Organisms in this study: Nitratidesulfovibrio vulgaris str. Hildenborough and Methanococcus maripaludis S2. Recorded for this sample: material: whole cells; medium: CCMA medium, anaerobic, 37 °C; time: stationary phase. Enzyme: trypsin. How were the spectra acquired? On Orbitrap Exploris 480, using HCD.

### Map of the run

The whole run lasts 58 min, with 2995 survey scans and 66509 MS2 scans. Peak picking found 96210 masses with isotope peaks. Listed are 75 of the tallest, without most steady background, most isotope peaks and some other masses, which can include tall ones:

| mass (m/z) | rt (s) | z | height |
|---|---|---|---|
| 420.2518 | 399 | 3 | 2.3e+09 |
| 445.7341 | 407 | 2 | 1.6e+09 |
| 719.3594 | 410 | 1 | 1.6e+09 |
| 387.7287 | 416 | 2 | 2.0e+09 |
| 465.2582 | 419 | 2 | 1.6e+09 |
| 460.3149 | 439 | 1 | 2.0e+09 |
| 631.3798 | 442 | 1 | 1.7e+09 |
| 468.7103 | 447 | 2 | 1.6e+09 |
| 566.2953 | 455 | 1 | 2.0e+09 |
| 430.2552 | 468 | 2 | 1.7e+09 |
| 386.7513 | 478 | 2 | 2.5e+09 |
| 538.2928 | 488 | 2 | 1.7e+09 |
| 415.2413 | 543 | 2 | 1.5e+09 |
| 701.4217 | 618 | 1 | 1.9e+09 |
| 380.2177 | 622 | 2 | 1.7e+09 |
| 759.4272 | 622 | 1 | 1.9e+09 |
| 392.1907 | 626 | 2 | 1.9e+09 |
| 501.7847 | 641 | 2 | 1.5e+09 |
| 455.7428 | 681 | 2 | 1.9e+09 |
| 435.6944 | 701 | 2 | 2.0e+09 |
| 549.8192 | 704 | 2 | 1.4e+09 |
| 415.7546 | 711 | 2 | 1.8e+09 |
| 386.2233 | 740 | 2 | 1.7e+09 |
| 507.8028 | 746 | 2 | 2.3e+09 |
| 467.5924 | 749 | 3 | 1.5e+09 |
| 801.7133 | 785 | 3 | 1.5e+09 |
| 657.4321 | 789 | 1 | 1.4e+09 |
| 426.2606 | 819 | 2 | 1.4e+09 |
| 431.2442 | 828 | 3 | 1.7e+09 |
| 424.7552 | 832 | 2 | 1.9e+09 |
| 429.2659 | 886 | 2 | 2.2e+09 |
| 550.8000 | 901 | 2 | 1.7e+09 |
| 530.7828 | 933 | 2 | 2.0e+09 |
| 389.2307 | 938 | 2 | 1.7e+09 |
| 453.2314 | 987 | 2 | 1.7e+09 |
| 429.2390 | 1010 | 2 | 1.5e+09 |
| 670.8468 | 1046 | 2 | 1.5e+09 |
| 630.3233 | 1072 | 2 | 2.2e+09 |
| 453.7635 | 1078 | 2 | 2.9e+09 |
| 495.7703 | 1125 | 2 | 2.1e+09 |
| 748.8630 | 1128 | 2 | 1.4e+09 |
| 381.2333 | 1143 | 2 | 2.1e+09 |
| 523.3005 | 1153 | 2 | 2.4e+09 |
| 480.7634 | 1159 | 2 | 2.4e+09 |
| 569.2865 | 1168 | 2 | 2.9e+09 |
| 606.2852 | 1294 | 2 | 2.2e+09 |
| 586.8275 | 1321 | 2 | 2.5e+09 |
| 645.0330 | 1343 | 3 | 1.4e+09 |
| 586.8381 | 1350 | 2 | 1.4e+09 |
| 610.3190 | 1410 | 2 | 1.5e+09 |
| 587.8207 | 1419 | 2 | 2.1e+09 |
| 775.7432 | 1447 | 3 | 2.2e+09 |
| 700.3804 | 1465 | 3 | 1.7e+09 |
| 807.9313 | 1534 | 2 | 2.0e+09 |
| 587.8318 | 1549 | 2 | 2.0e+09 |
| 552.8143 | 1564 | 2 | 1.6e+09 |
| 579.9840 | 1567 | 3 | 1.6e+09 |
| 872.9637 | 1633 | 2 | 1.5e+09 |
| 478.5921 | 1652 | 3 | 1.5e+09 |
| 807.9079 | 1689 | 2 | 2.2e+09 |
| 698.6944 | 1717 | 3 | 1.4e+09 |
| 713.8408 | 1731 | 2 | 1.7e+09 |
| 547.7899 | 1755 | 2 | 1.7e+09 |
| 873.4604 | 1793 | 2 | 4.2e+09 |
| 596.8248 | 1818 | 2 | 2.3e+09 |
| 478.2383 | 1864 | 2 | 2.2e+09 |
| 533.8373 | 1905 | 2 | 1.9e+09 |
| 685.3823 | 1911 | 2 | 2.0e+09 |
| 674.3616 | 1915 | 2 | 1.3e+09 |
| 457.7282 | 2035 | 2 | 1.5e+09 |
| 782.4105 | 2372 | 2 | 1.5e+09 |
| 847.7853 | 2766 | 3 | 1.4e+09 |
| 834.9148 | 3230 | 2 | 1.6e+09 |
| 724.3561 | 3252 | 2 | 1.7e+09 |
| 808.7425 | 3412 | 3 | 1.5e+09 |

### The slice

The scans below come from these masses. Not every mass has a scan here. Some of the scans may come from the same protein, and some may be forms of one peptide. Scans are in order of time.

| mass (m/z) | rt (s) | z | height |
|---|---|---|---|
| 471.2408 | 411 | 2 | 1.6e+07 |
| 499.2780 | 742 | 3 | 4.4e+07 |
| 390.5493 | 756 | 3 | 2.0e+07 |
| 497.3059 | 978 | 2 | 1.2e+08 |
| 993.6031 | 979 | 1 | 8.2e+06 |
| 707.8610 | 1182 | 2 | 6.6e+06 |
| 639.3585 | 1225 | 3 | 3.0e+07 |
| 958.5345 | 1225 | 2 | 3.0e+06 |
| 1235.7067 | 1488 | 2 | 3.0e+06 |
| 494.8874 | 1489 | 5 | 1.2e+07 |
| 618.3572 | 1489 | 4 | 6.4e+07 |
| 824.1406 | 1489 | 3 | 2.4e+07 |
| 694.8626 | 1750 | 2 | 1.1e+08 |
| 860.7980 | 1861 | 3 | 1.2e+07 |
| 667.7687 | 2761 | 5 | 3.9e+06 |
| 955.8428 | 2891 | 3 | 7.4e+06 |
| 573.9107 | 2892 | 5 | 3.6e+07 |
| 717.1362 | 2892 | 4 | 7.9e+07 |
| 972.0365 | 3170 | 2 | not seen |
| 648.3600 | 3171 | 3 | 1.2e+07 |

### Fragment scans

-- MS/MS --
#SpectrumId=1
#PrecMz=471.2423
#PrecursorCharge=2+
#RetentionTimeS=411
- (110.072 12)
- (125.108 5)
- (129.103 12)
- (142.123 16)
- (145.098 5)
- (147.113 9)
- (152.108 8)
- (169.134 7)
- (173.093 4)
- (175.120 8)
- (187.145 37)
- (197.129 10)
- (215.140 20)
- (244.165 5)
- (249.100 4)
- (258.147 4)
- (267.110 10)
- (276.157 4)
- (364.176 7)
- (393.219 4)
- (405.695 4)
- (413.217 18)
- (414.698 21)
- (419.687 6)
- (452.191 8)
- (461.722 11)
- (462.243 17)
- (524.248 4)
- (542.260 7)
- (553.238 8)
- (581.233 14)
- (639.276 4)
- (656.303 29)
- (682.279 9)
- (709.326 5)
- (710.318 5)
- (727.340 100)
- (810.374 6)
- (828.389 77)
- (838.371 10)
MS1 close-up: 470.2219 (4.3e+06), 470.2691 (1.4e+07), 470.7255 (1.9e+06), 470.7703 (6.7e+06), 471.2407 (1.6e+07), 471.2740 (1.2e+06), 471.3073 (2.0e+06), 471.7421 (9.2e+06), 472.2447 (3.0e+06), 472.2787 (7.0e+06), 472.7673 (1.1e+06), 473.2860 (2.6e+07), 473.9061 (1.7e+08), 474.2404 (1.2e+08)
Marked peaks:
727.340,y6
828.389,y7
187.145,a2
656.303,y5
414.698,y7^2
215.140,b2
413.217,y3
129.103,y1-18
110.072,imm(H)
197.129,b2-18
267.110,int(EH)
147.113,y1
452.191,int(ANEH)
364.176,y6^2
542.260,y4
810.374,y7-18
710.318,y6-17
145.098,int(TA-28)
709.326,y6-18
258.147,y2-18
276.157,y2
639.276,y5-17
249.100,int(EH-18)
405.695,y7-18^2
173.093,int(TA)
524.248,y4-18
Peptide call: LTANEHEK
Confidence in the match: 99%

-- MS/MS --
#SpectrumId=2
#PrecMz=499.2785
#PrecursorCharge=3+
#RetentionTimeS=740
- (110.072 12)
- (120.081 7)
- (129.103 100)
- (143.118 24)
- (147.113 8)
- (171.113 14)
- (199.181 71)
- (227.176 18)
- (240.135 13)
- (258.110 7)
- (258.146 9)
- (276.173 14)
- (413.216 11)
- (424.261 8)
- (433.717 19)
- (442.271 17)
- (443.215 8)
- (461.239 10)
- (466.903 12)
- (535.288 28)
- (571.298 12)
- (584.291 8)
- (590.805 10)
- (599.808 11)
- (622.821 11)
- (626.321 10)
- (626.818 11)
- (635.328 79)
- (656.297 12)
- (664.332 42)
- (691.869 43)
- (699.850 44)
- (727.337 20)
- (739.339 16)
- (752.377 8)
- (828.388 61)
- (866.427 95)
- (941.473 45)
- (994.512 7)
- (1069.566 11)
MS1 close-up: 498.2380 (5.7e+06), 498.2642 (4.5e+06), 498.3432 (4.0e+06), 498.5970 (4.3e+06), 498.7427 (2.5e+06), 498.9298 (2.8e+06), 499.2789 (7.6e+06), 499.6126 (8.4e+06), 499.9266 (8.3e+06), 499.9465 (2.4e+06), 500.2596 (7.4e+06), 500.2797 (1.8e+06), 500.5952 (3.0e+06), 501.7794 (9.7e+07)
Against scan 1, this peptide measures about 554.34 Da heavier. Shared peaks include scan 1's y1, y3, y5, y6 and y7. Moved by the same mass, divided by the ion's charge: scan 1's y7^2 to 691.869 (y12^2 here).
Marked peaks:
129.103,y1-18
635.328,y11^2
199.181,a2
828.388,y7
941.473,y8
691.869,y12^2
535.288,y9^2
727.337,y6
227.176,b2
656.297,y5
110.072,imm(H)
1069.566,y9
626.818,y11-17^2
599.808,y10^2
413.216,y3
626.321,y11-18^2
590.805,y10-18^2
258.146,y2-18
147.113,y1
Peptide call: LLAEKLTANEHEK
Confidence in the match: 99%

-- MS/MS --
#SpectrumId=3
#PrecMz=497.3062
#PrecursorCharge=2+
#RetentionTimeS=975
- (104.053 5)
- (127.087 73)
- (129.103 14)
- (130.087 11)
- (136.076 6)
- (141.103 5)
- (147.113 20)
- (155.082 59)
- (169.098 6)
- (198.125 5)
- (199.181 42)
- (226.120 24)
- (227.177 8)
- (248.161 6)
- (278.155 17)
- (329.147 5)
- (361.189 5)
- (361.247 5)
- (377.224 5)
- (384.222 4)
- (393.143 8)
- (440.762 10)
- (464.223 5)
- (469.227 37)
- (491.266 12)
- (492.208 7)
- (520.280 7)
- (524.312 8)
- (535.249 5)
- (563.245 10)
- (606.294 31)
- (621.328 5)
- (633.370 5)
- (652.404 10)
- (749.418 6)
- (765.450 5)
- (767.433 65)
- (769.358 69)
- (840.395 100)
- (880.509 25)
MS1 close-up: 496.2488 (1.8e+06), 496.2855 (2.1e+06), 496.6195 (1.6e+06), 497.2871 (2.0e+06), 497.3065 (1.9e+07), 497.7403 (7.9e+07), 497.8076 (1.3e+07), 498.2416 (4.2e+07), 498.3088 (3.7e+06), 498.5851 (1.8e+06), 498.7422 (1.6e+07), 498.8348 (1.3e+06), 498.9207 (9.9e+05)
Marked peaks:
767.433,y6
199.181,a2
880.509,y7
147.113,y1
129.103,y1-18
130.087,y1-17
652.404,y5
440.762,y7^2
524.312,y4
227.177,b2
520.280,int(IDKY)
248.161,y2
749.418,y6-18
136.076,imm(Y)
361.247,y3
633.370,b5
384.222,y6^2
Peptide call: LIDKYLTK
Confidence in the match: 99%

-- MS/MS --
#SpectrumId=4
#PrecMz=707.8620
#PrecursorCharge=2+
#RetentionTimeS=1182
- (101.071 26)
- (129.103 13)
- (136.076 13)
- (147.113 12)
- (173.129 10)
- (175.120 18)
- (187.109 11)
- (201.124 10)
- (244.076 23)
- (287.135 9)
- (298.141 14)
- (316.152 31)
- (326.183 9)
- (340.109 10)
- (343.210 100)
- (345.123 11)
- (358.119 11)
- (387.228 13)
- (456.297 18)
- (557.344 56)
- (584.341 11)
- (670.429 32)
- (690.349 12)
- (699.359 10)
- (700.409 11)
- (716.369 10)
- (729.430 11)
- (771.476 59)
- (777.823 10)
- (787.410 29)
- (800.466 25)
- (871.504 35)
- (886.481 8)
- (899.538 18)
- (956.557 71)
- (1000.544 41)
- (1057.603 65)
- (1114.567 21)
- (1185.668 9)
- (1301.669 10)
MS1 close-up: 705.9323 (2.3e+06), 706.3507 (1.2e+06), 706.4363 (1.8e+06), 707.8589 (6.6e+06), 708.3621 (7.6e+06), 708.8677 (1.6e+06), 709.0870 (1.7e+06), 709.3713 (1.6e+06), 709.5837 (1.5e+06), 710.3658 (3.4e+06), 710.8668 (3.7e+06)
Marked peaks: no assignments
Peptide call: none found
Some peaks fit a peptide that may have been co-isolated: LSDVEAAQQNIVK [z=2] - y1 147.113, b2 201.124, b3 316.152, y6 729.430, y7 800.466, y8 871.504, y9 1000.544, y12 1301.669

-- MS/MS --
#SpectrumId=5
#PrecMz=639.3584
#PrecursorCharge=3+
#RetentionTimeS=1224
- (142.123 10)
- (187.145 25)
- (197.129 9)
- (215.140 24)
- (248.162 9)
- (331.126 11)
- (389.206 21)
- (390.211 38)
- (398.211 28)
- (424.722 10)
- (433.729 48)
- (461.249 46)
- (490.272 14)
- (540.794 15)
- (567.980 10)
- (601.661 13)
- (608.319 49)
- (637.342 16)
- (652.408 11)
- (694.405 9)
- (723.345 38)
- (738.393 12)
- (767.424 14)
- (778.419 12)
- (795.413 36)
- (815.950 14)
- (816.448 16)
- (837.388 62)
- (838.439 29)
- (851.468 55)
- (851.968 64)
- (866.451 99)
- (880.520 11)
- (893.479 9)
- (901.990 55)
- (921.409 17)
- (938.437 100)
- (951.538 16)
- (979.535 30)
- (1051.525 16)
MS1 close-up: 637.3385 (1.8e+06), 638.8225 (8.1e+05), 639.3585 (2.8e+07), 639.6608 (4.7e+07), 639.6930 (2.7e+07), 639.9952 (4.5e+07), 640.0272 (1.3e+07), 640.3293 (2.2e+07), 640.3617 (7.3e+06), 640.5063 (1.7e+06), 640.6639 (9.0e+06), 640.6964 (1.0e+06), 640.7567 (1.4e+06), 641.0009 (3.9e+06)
Relative to scan 3, the neutral mass is about 922.46 Da heavier. Shared peaks include scan 3's y2, y5 and y7. Shifted by that mass, divided by the ion's charge: that scan's y7^2 to 901.990 (y15^2 here).
Marked peaks:
851.968,y14^2 M+1
851.468,y14^2
901.990,y15^2
187.145,a2
215.140,b2
816.448,y13^2 M+1
815.950,y13^2
601.661,y15^3
778.419,b13^2
652.408,y5
880.520,y7
567.980,y14^3
197.129,b2-18
893.479,y15-17^2
694.405,y11^2
248.162,y2
Peptide call: LTANEHEKLIDKYLTK
Confidence in the match: 99%
Another precursor seems to contribute: AGRPPSATGAITNDFAGASR [z=3] - y4 390.211, y5 461.249, y6 608.319, b7 637.342, y7 723.345, b8 738.393, b9 795.413, y8 837.388, b10 866.451, y9 938.437, b11 979.535, y10 1051.525

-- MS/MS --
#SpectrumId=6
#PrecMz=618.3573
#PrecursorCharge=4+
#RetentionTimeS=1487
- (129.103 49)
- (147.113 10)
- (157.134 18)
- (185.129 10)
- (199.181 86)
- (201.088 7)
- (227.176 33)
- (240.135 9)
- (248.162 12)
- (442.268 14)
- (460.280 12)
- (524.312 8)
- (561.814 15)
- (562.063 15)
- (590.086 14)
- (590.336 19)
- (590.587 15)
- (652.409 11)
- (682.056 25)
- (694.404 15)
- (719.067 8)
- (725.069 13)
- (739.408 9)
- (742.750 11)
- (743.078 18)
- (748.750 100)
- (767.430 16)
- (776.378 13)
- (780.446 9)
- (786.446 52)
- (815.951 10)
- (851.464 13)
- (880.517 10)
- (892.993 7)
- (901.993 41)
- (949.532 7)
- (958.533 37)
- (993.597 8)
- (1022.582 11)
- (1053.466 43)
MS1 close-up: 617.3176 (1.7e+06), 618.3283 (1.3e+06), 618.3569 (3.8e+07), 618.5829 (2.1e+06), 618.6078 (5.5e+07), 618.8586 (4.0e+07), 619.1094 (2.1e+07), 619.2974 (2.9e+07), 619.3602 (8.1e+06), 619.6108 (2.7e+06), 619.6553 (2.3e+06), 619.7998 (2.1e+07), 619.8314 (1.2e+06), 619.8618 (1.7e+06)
Against scan 5, this peptide measures about 554.35 Da heavier. The peaks in common include that scan's y2, y5, y7, y11^2, y13^2, y14^2 and y15^2. Moved by the same mass, divided by the ion's charge: scan 5's y15^3 to 786.446 (y20^3 here).
Marked peaks:
748.750,y19^3
199.181,a2
786.446,y20^3
129.103,y1-18
901.993,y15^2
958.533,y16^2
227.176,b2
682.056,y17^3
590.336,y20^4 M+1
157.134,int(LA-28)
767.430,y6
561.814,y19^4
694.404,y11^2
562.063,y19^4 M+1
590.587,y20^4 M+2
590.086,y20^4
442.268,int(LAEK)
851.464,y14^2
725.069,y18^3
248.162,y2
652.409,y5
1022.582,y17^2
185.129,int(LA)
815.951,y13^2
880.517,y7
147.113,y1
739.408,b13^2
993.597,y8
524.312,y4
201.088,int(AE)
892.993,y15-18^2
949.532,y16-18^2
Peptide call: LLAEKLTANEHEKLIDKYLTK
Confidence in the match: 99%

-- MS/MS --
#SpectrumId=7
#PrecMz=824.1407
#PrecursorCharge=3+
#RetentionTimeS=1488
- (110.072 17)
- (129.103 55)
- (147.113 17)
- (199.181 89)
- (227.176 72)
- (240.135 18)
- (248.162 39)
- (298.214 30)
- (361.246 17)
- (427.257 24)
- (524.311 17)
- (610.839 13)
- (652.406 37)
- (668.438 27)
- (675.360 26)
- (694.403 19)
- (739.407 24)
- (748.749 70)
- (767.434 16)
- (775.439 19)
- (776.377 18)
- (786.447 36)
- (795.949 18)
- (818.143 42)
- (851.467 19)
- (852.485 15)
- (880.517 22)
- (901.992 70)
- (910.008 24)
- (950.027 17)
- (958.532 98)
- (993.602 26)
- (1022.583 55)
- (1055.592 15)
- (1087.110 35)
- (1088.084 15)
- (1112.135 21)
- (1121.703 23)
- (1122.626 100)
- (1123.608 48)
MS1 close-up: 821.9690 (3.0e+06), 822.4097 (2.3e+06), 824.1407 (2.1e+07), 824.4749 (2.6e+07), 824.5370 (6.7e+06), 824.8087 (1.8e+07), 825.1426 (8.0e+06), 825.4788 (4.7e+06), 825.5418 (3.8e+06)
The same neutral mass as scan 6, at another charge and at about the same time. Recurring here: scan 6's y8, y11^2, y14^2, y15^2, y16^2, y17^2, y19^3 and y20^3.
Marked peaks:
1122.626,y19^2
958.532,y16^2
199.181,a2
227.176,b2
748.749,y19^3
901.992,y15^2
1022.583,y17^2
129.103,y1-18
818.143,prec-18^3
248.162,y2
652.406,y5
786.447,y20^3
1087.110,y18^2
298.214,b3
668.438,b6
993.602,y8
675.360,b12^2
739.407,b13^2
910.008,b16^2
427.257,b4
1121.703,y9
880.517,y7
1112.135,b19^2
851.467,y14^2
694.403,y11^2
795.949,b14^2
147.113,y1
361.246,y3
950.027,y16-17^2
110.072,imm(H)
524.311,y4
767.434,y6
1055.592,b18^2
852.485,b15^2
610.839,b11^2
Peptide call: LLAEKLTANEHEKLIDKYLTK
Confidence in the match: 99%

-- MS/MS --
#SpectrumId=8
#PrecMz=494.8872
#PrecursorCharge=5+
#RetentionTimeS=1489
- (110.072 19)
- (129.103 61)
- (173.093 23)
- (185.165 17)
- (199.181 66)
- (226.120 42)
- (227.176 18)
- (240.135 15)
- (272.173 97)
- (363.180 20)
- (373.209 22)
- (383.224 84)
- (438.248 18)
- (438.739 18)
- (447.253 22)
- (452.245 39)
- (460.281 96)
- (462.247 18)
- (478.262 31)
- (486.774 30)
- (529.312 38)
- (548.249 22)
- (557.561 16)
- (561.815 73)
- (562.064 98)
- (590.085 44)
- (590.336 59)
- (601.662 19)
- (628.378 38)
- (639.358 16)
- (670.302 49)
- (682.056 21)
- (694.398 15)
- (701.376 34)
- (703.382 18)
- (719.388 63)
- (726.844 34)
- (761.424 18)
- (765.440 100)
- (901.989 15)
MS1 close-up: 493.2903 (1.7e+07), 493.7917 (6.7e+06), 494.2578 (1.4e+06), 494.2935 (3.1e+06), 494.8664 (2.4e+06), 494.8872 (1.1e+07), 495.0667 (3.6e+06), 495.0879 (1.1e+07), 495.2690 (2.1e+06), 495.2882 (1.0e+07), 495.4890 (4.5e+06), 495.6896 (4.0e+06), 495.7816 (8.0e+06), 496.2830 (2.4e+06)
The same neutral mass as scan 6, in a different charge state and at about the same time. Recurring here: scan 6's b2, y11^2, y15^2 and y17^3.
Marked peaks:
199.181,a2
129.103,y1-18
682.056,y17^3
601.662,y15^3
110.072,imm(H)
227.176,b2
639.358,y16^3
901.989,y15^2
694.398,y11^2
Peptide call: LLAEKLTANEHEKLIDKYLTK
Confidence in the match: 90%

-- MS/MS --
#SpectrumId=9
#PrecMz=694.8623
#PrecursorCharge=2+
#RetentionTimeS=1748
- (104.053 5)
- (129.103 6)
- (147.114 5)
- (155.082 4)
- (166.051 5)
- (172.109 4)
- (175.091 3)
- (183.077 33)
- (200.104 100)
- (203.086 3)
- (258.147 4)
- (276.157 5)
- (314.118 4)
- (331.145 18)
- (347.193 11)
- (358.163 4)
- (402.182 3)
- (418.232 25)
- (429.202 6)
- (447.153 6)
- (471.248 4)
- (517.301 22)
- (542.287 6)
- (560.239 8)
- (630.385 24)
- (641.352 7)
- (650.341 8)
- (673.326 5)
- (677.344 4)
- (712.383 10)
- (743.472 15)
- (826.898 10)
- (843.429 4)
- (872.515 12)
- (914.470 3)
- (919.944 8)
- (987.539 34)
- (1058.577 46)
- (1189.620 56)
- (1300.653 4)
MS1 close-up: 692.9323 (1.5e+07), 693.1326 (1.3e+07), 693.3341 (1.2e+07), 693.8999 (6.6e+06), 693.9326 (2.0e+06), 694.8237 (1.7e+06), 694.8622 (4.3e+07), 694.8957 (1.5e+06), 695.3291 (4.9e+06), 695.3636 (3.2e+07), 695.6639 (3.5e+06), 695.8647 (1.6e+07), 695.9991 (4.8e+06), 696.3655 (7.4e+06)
Marked peaks:
200.104,b2
1189.620,y11
1058.577,y10
987.539,y9
183.077,b2-17
418.232,y4
630.385,y6
517.301,y5
331.145,b3
743.472,y7
872.515,y8
347.193,y3
650.341,y12-18^2
447.153,int(MADE)
129.103,y1-18
429.202,int(ADEI)
147.114,y1
104.053,imm(M)
276.157,y2
358.163,int(DEI)
172.109,a2
314.118,b3-17
471.248,int(DEII)
1300.653,y12-17
258.147,y2-18
402.182,b4
203.086,int(MA)
175.091,int(MA-28)
Peptide call: AQMADEIIVAAEK
Confidence in the match: 99%

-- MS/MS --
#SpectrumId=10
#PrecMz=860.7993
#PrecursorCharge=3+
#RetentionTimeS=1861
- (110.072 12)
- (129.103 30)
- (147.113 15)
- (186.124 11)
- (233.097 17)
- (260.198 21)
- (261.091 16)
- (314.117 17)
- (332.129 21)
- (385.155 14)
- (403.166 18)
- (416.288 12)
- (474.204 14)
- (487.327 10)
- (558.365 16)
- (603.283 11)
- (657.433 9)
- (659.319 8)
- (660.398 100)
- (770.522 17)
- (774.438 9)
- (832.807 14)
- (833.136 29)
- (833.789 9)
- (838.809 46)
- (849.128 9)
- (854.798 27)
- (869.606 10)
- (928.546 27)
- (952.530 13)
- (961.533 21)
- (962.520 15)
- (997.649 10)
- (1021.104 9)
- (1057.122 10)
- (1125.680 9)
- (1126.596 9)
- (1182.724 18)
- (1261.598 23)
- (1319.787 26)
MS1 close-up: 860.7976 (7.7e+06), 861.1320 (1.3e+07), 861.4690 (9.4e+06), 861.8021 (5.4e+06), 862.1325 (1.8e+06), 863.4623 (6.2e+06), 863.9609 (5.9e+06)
Marked peaks: no assignments
Peptide call: unidentified

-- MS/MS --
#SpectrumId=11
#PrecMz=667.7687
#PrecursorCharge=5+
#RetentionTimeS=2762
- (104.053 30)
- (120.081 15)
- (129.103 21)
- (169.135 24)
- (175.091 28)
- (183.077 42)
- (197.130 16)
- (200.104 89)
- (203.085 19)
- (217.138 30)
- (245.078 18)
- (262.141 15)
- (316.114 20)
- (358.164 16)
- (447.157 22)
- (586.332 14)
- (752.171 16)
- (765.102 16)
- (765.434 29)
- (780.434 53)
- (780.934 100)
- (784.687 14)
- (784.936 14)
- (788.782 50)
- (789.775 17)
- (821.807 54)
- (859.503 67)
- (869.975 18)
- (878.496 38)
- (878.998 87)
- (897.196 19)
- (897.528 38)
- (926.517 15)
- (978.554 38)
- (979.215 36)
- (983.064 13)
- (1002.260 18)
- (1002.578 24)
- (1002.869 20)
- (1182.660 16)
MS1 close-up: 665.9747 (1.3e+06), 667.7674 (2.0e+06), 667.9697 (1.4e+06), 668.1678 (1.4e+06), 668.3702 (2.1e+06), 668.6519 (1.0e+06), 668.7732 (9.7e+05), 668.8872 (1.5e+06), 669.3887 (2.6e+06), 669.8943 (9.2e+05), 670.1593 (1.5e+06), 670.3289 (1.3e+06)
Marked peaks:
200.104,b2
859.503,y23^3
821.807,y22^3
788.782,y21^3
183.077,b2-17
897.528,y24^3 M+1
978.554,y26^3
104.053,imm(M)
765.434,y20^3 M+1
447.157,int(MADE)
129.103,y1-18
316.114,int(ADE)
897.196,y24^3
869.975,y15^2
358.164,int(DEI)
1182.660,y21^2
765.102,y20^3
262.141,y2
926.517,y16^2
983.064,y17^2
Peptide call: AQMADEIIVAAEKLLAEKLTANEHEKLIDK
Confidence in the match: 90%

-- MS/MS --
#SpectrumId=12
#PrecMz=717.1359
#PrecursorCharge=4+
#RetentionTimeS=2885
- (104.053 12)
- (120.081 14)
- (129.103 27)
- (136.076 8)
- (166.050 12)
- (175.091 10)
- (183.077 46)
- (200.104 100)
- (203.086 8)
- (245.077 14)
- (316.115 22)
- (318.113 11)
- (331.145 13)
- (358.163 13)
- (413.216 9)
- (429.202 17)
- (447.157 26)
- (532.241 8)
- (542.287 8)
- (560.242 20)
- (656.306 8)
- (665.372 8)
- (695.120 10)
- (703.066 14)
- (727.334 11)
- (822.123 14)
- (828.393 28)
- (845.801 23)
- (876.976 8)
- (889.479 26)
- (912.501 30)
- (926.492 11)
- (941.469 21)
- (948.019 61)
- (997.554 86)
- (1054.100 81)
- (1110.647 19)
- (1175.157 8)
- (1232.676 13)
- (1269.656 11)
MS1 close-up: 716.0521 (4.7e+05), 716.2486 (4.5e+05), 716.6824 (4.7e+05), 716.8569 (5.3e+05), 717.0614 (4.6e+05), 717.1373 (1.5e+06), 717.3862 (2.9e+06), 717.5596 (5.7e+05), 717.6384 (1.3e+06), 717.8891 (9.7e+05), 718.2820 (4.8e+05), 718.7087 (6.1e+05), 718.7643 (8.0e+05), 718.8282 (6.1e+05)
Compared with scan 11, this peptide measures about 469.29 Da lighter. Recurring here: scan 11's b2. Moved by the same mass, divided by the ion's charge: scan 11's y21^2 to 948.019 (y17^2 here), y22^3 to 665.372 (y18^3 here), y23^3 to 703.066 (y19^3 here), y26^3 to 822.123 (y22^3 here).
Marked peaks:
200.104,b2
997.554,y18^2
1054.100,y19^2
948.019,y17^2
183.077,b2-17
912.501,y16^2
828.393,y7
129.103,y1-18
447.157,int(MADE)
889.479,y24^3
845.801,y23^3
316.115,int(ADE)
941.469,y8
1110.647,y20^2
429.202,int(ADEI)
245.077,int(DE)
822.123,y22^3
703.066,y19^3
358.163,int(DEI)
331.145,b3
1232.676,y22^2
104.053,imm(M)
1269.656,y11
318.113,int(MAD)
727.334,y6
175.091,int(MA-28)
413.216,y3
203.086,int(MA)
876.976,y15^2
656.306,y5
665.372,y18^3
1175.157,y21^2
Peptide call: AQMADEIIVAAEKLLAEKLTANEHEK
Confidence in the match: 99%

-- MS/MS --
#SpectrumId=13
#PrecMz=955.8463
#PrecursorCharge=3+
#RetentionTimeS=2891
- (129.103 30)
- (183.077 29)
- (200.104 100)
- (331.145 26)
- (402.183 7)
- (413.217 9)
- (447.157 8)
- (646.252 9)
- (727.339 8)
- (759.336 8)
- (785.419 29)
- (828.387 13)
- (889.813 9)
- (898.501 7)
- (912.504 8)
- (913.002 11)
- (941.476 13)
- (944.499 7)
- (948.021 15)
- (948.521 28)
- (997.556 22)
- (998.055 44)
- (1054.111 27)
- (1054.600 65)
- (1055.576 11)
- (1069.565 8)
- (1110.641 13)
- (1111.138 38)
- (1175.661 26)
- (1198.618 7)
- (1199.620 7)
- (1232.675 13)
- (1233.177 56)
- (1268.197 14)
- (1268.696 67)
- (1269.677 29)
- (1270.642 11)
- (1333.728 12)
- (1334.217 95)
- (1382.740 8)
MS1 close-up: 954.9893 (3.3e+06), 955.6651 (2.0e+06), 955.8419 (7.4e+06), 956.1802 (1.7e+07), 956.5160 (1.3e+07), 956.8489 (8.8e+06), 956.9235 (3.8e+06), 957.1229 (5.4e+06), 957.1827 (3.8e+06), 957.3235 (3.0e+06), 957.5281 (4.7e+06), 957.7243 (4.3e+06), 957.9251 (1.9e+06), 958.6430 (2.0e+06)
The same neutral mass as scan 12, in a different charge state and at about the same time. Recurring here: that scan's y7, y8, y16^2, y17^2, y18^2, y19^2, y20^2 and y22^2.
Marked peaks:
200.104,b2
998.055,y18^2 M+1
129.103,y1-18
183.077,b2-17
948.521,y17^2 M+1
1054.111,y19^2
331.145,b3
997.556,y18^2
948.021,y17^2
1268.197,y23^2
941.476,y8
1232.675,y22^2
1110.641,y20^2
828.387,y7
1333.728,y24^2
913.002,y16^2 M+1
646.252,b6
413.217,y3
1382.740,y12
912.504,y16^2
447.157,int(MADE)
759.336,b7
727.339,y6
1069.565,y9
402.183,b4
1199.620,y10 M+1
1198.618,y10
Peptide call: AQMADEIIVAAEKLLAEKLTANEHEK
Confidence in the match: 99%

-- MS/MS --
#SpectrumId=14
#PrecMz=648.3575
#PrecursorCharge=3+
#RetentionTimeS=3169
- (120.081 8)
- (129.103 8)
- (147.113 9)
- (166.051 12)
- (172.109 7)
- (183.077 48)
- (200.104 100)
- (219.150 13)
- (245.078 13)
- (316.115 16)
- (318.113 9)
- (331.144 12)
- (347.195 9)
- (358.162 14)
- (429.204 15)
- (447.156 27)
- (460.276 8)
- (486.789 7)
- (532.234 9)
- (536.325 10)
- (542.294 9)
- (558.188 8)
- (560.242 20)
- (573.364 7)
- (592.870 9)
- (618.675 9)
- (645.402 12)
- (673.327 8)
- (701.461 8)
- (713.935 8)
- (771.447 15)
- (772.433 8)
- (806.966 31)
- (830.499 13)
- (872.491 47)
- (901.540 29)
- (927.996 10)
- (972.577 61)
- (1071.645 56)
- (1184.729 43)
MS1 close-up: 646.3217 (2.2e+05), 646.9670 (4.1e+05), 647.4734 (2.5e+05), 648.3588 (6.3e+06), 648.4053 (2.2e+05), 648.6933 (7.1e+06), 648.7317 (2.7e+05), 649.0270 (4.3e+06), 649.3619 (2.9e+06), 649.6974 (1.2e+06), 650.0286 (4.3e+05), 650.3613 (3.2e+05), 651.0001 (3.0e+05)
Relative to scan 9, the neutral mass is about 554.34 Da heavier. The peaks in common include scan 9's b2, b3, y1 and y3. Moved by the same mass: that scan's y2 to 830.499 (y7 here), y4 to 972.577 (y9 here), y5 to 1071.645 (y10 here), y6 to 1184.729 (y11 here).
Marked peaks:
200.104,b2
972.577,y9
1071.645,y10
183.077,b2-17
872.491,y16^2
1184.729,y11
806.966,y15^2
901.540,y8
447.156,int(MADE)
316.115,int(ADE)
771.447,y14^2
358.162,int(DEI)
245.078,int(DE)
830.499,y7
331.144,b3
927.996,y17-17^2
536.325,y10^2
318.113,int(MAD)
347.195,y3
147.113,y1
592.870,y11^2
713.935,y13^2
701.461,y6
460.276,y4
129.103,y1-18
486.789,y9^2
573.364,y5
172.109,a2
Peptide call: AQMADEIIVAAEKLLAEK
Confidence in the match: 99%

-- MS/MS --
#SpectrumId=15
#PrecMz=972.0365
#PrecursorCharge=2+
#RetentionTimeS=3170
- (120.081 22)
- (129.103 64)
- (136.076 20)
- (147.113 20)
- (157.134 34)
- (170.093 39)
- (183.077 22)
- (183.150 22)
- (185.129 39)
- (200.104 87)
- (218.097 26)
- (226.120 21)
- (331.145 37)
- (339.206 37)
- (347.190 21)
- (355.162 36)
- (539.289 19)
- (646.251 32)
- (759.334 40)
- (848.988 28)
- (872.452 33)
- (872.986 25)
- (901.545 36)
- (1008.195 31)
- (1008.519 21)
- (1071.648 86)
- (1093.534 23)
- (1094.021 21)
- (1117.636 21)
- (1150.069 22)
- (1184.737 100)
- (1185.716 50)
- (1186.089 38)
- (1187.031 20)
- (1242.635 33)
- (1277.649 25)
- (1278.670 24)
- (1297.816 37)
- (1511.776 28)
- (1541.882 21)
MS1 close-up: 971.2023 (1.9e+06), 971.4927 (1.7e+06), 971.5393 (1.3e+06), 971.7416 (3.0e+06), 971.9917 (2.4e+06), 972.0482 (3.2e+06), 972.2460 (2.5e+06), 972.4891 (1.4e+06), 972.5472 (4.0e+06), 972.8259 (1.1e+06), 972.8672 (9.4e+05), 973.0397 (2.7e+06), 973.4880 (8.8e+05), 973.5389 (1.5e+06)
The same neutral mass as scan 14, in a different charge state and at about the same time. Recurring here: scan 14's b2, b3, y1, y3, y8, y10 and y11.
Marked peaks:
1184.737,y11
200.104,b2
1071.648,y10
129.103,y1-18
759.334,b7
1297.816,y12
331.145,b3
901.545,y8
646.251,b6
183.077,b2-17
1541.882,y14
347.190,y3
147.113,y1
Peptide call: AQMADEIIVAAEKLLAEK
Confidence in the match: 99%

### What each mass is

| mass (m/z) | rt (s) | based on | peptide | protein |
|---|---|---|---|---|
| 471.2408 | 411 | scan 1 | LTANEHEK | atpF |
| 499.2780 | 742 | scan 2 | LLAEKLTANEHEK | atpF |
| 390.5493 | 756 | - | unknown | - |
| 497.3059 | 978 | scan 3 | LIDKYLTK | atpF |
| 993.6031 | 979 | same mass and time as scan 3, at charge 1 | LIDKYLTK | atpF |
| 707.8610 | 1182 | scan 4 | unknown | - |
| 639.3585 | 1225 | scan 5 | LTANEHEKLIDKYLTK | atpF |
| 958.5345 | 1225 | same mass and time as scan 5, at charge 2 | LTANEHEKLIDKYLTK | atpF |
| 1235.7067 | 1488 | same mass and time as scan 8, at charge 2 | LLAEKLTANEHEKLIDKYLTK | atpF |
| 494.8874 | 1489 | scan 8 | LLAEKLTANEHEKLIDKYLTK | atpF |
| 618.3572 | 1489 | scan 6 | LLAEKLTANEHEKLIDKYLTK | atpF |
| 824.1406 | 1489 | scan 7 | LLAEKLTANEHEKLIDKYLTK | atpF |
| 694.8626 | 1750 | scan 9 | AQMADEIIVAAEK | atpF |
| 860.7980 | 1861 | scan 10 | unknown | - |
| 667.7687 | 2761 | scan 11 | AQMADEIIVAAEKLLAEKLTANEHEKLIDK | atpF |
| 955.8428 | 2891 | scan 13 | AQMADEIIVAAEKLLAEKLTANEHEK | atpF |
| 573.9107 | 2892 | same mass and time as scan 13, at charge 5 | AQMADEIIVAAEKLLAEKLTANEHEK | atpF |
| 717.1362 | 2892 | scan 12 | AQMADEIIVAAEKLLAEKLTANEHEK | atpF |
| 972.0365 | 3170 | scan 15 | AQMADEIIVAAEKLLAEK | atpF |
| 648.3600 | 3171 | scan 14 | AQMADEIIVAAEKLLAEK | atpF |

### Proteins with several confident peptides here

- Scans 1, 2, 3, 5, 6, 7, 8, 9, 11, 12, 13, 14 and 15: 9 peptides of ATP synthase subunit b (atpF, Q72E00, Nitratidesulfovibrio vulgaris). These scans cover residues 139-172 of its 176 residues.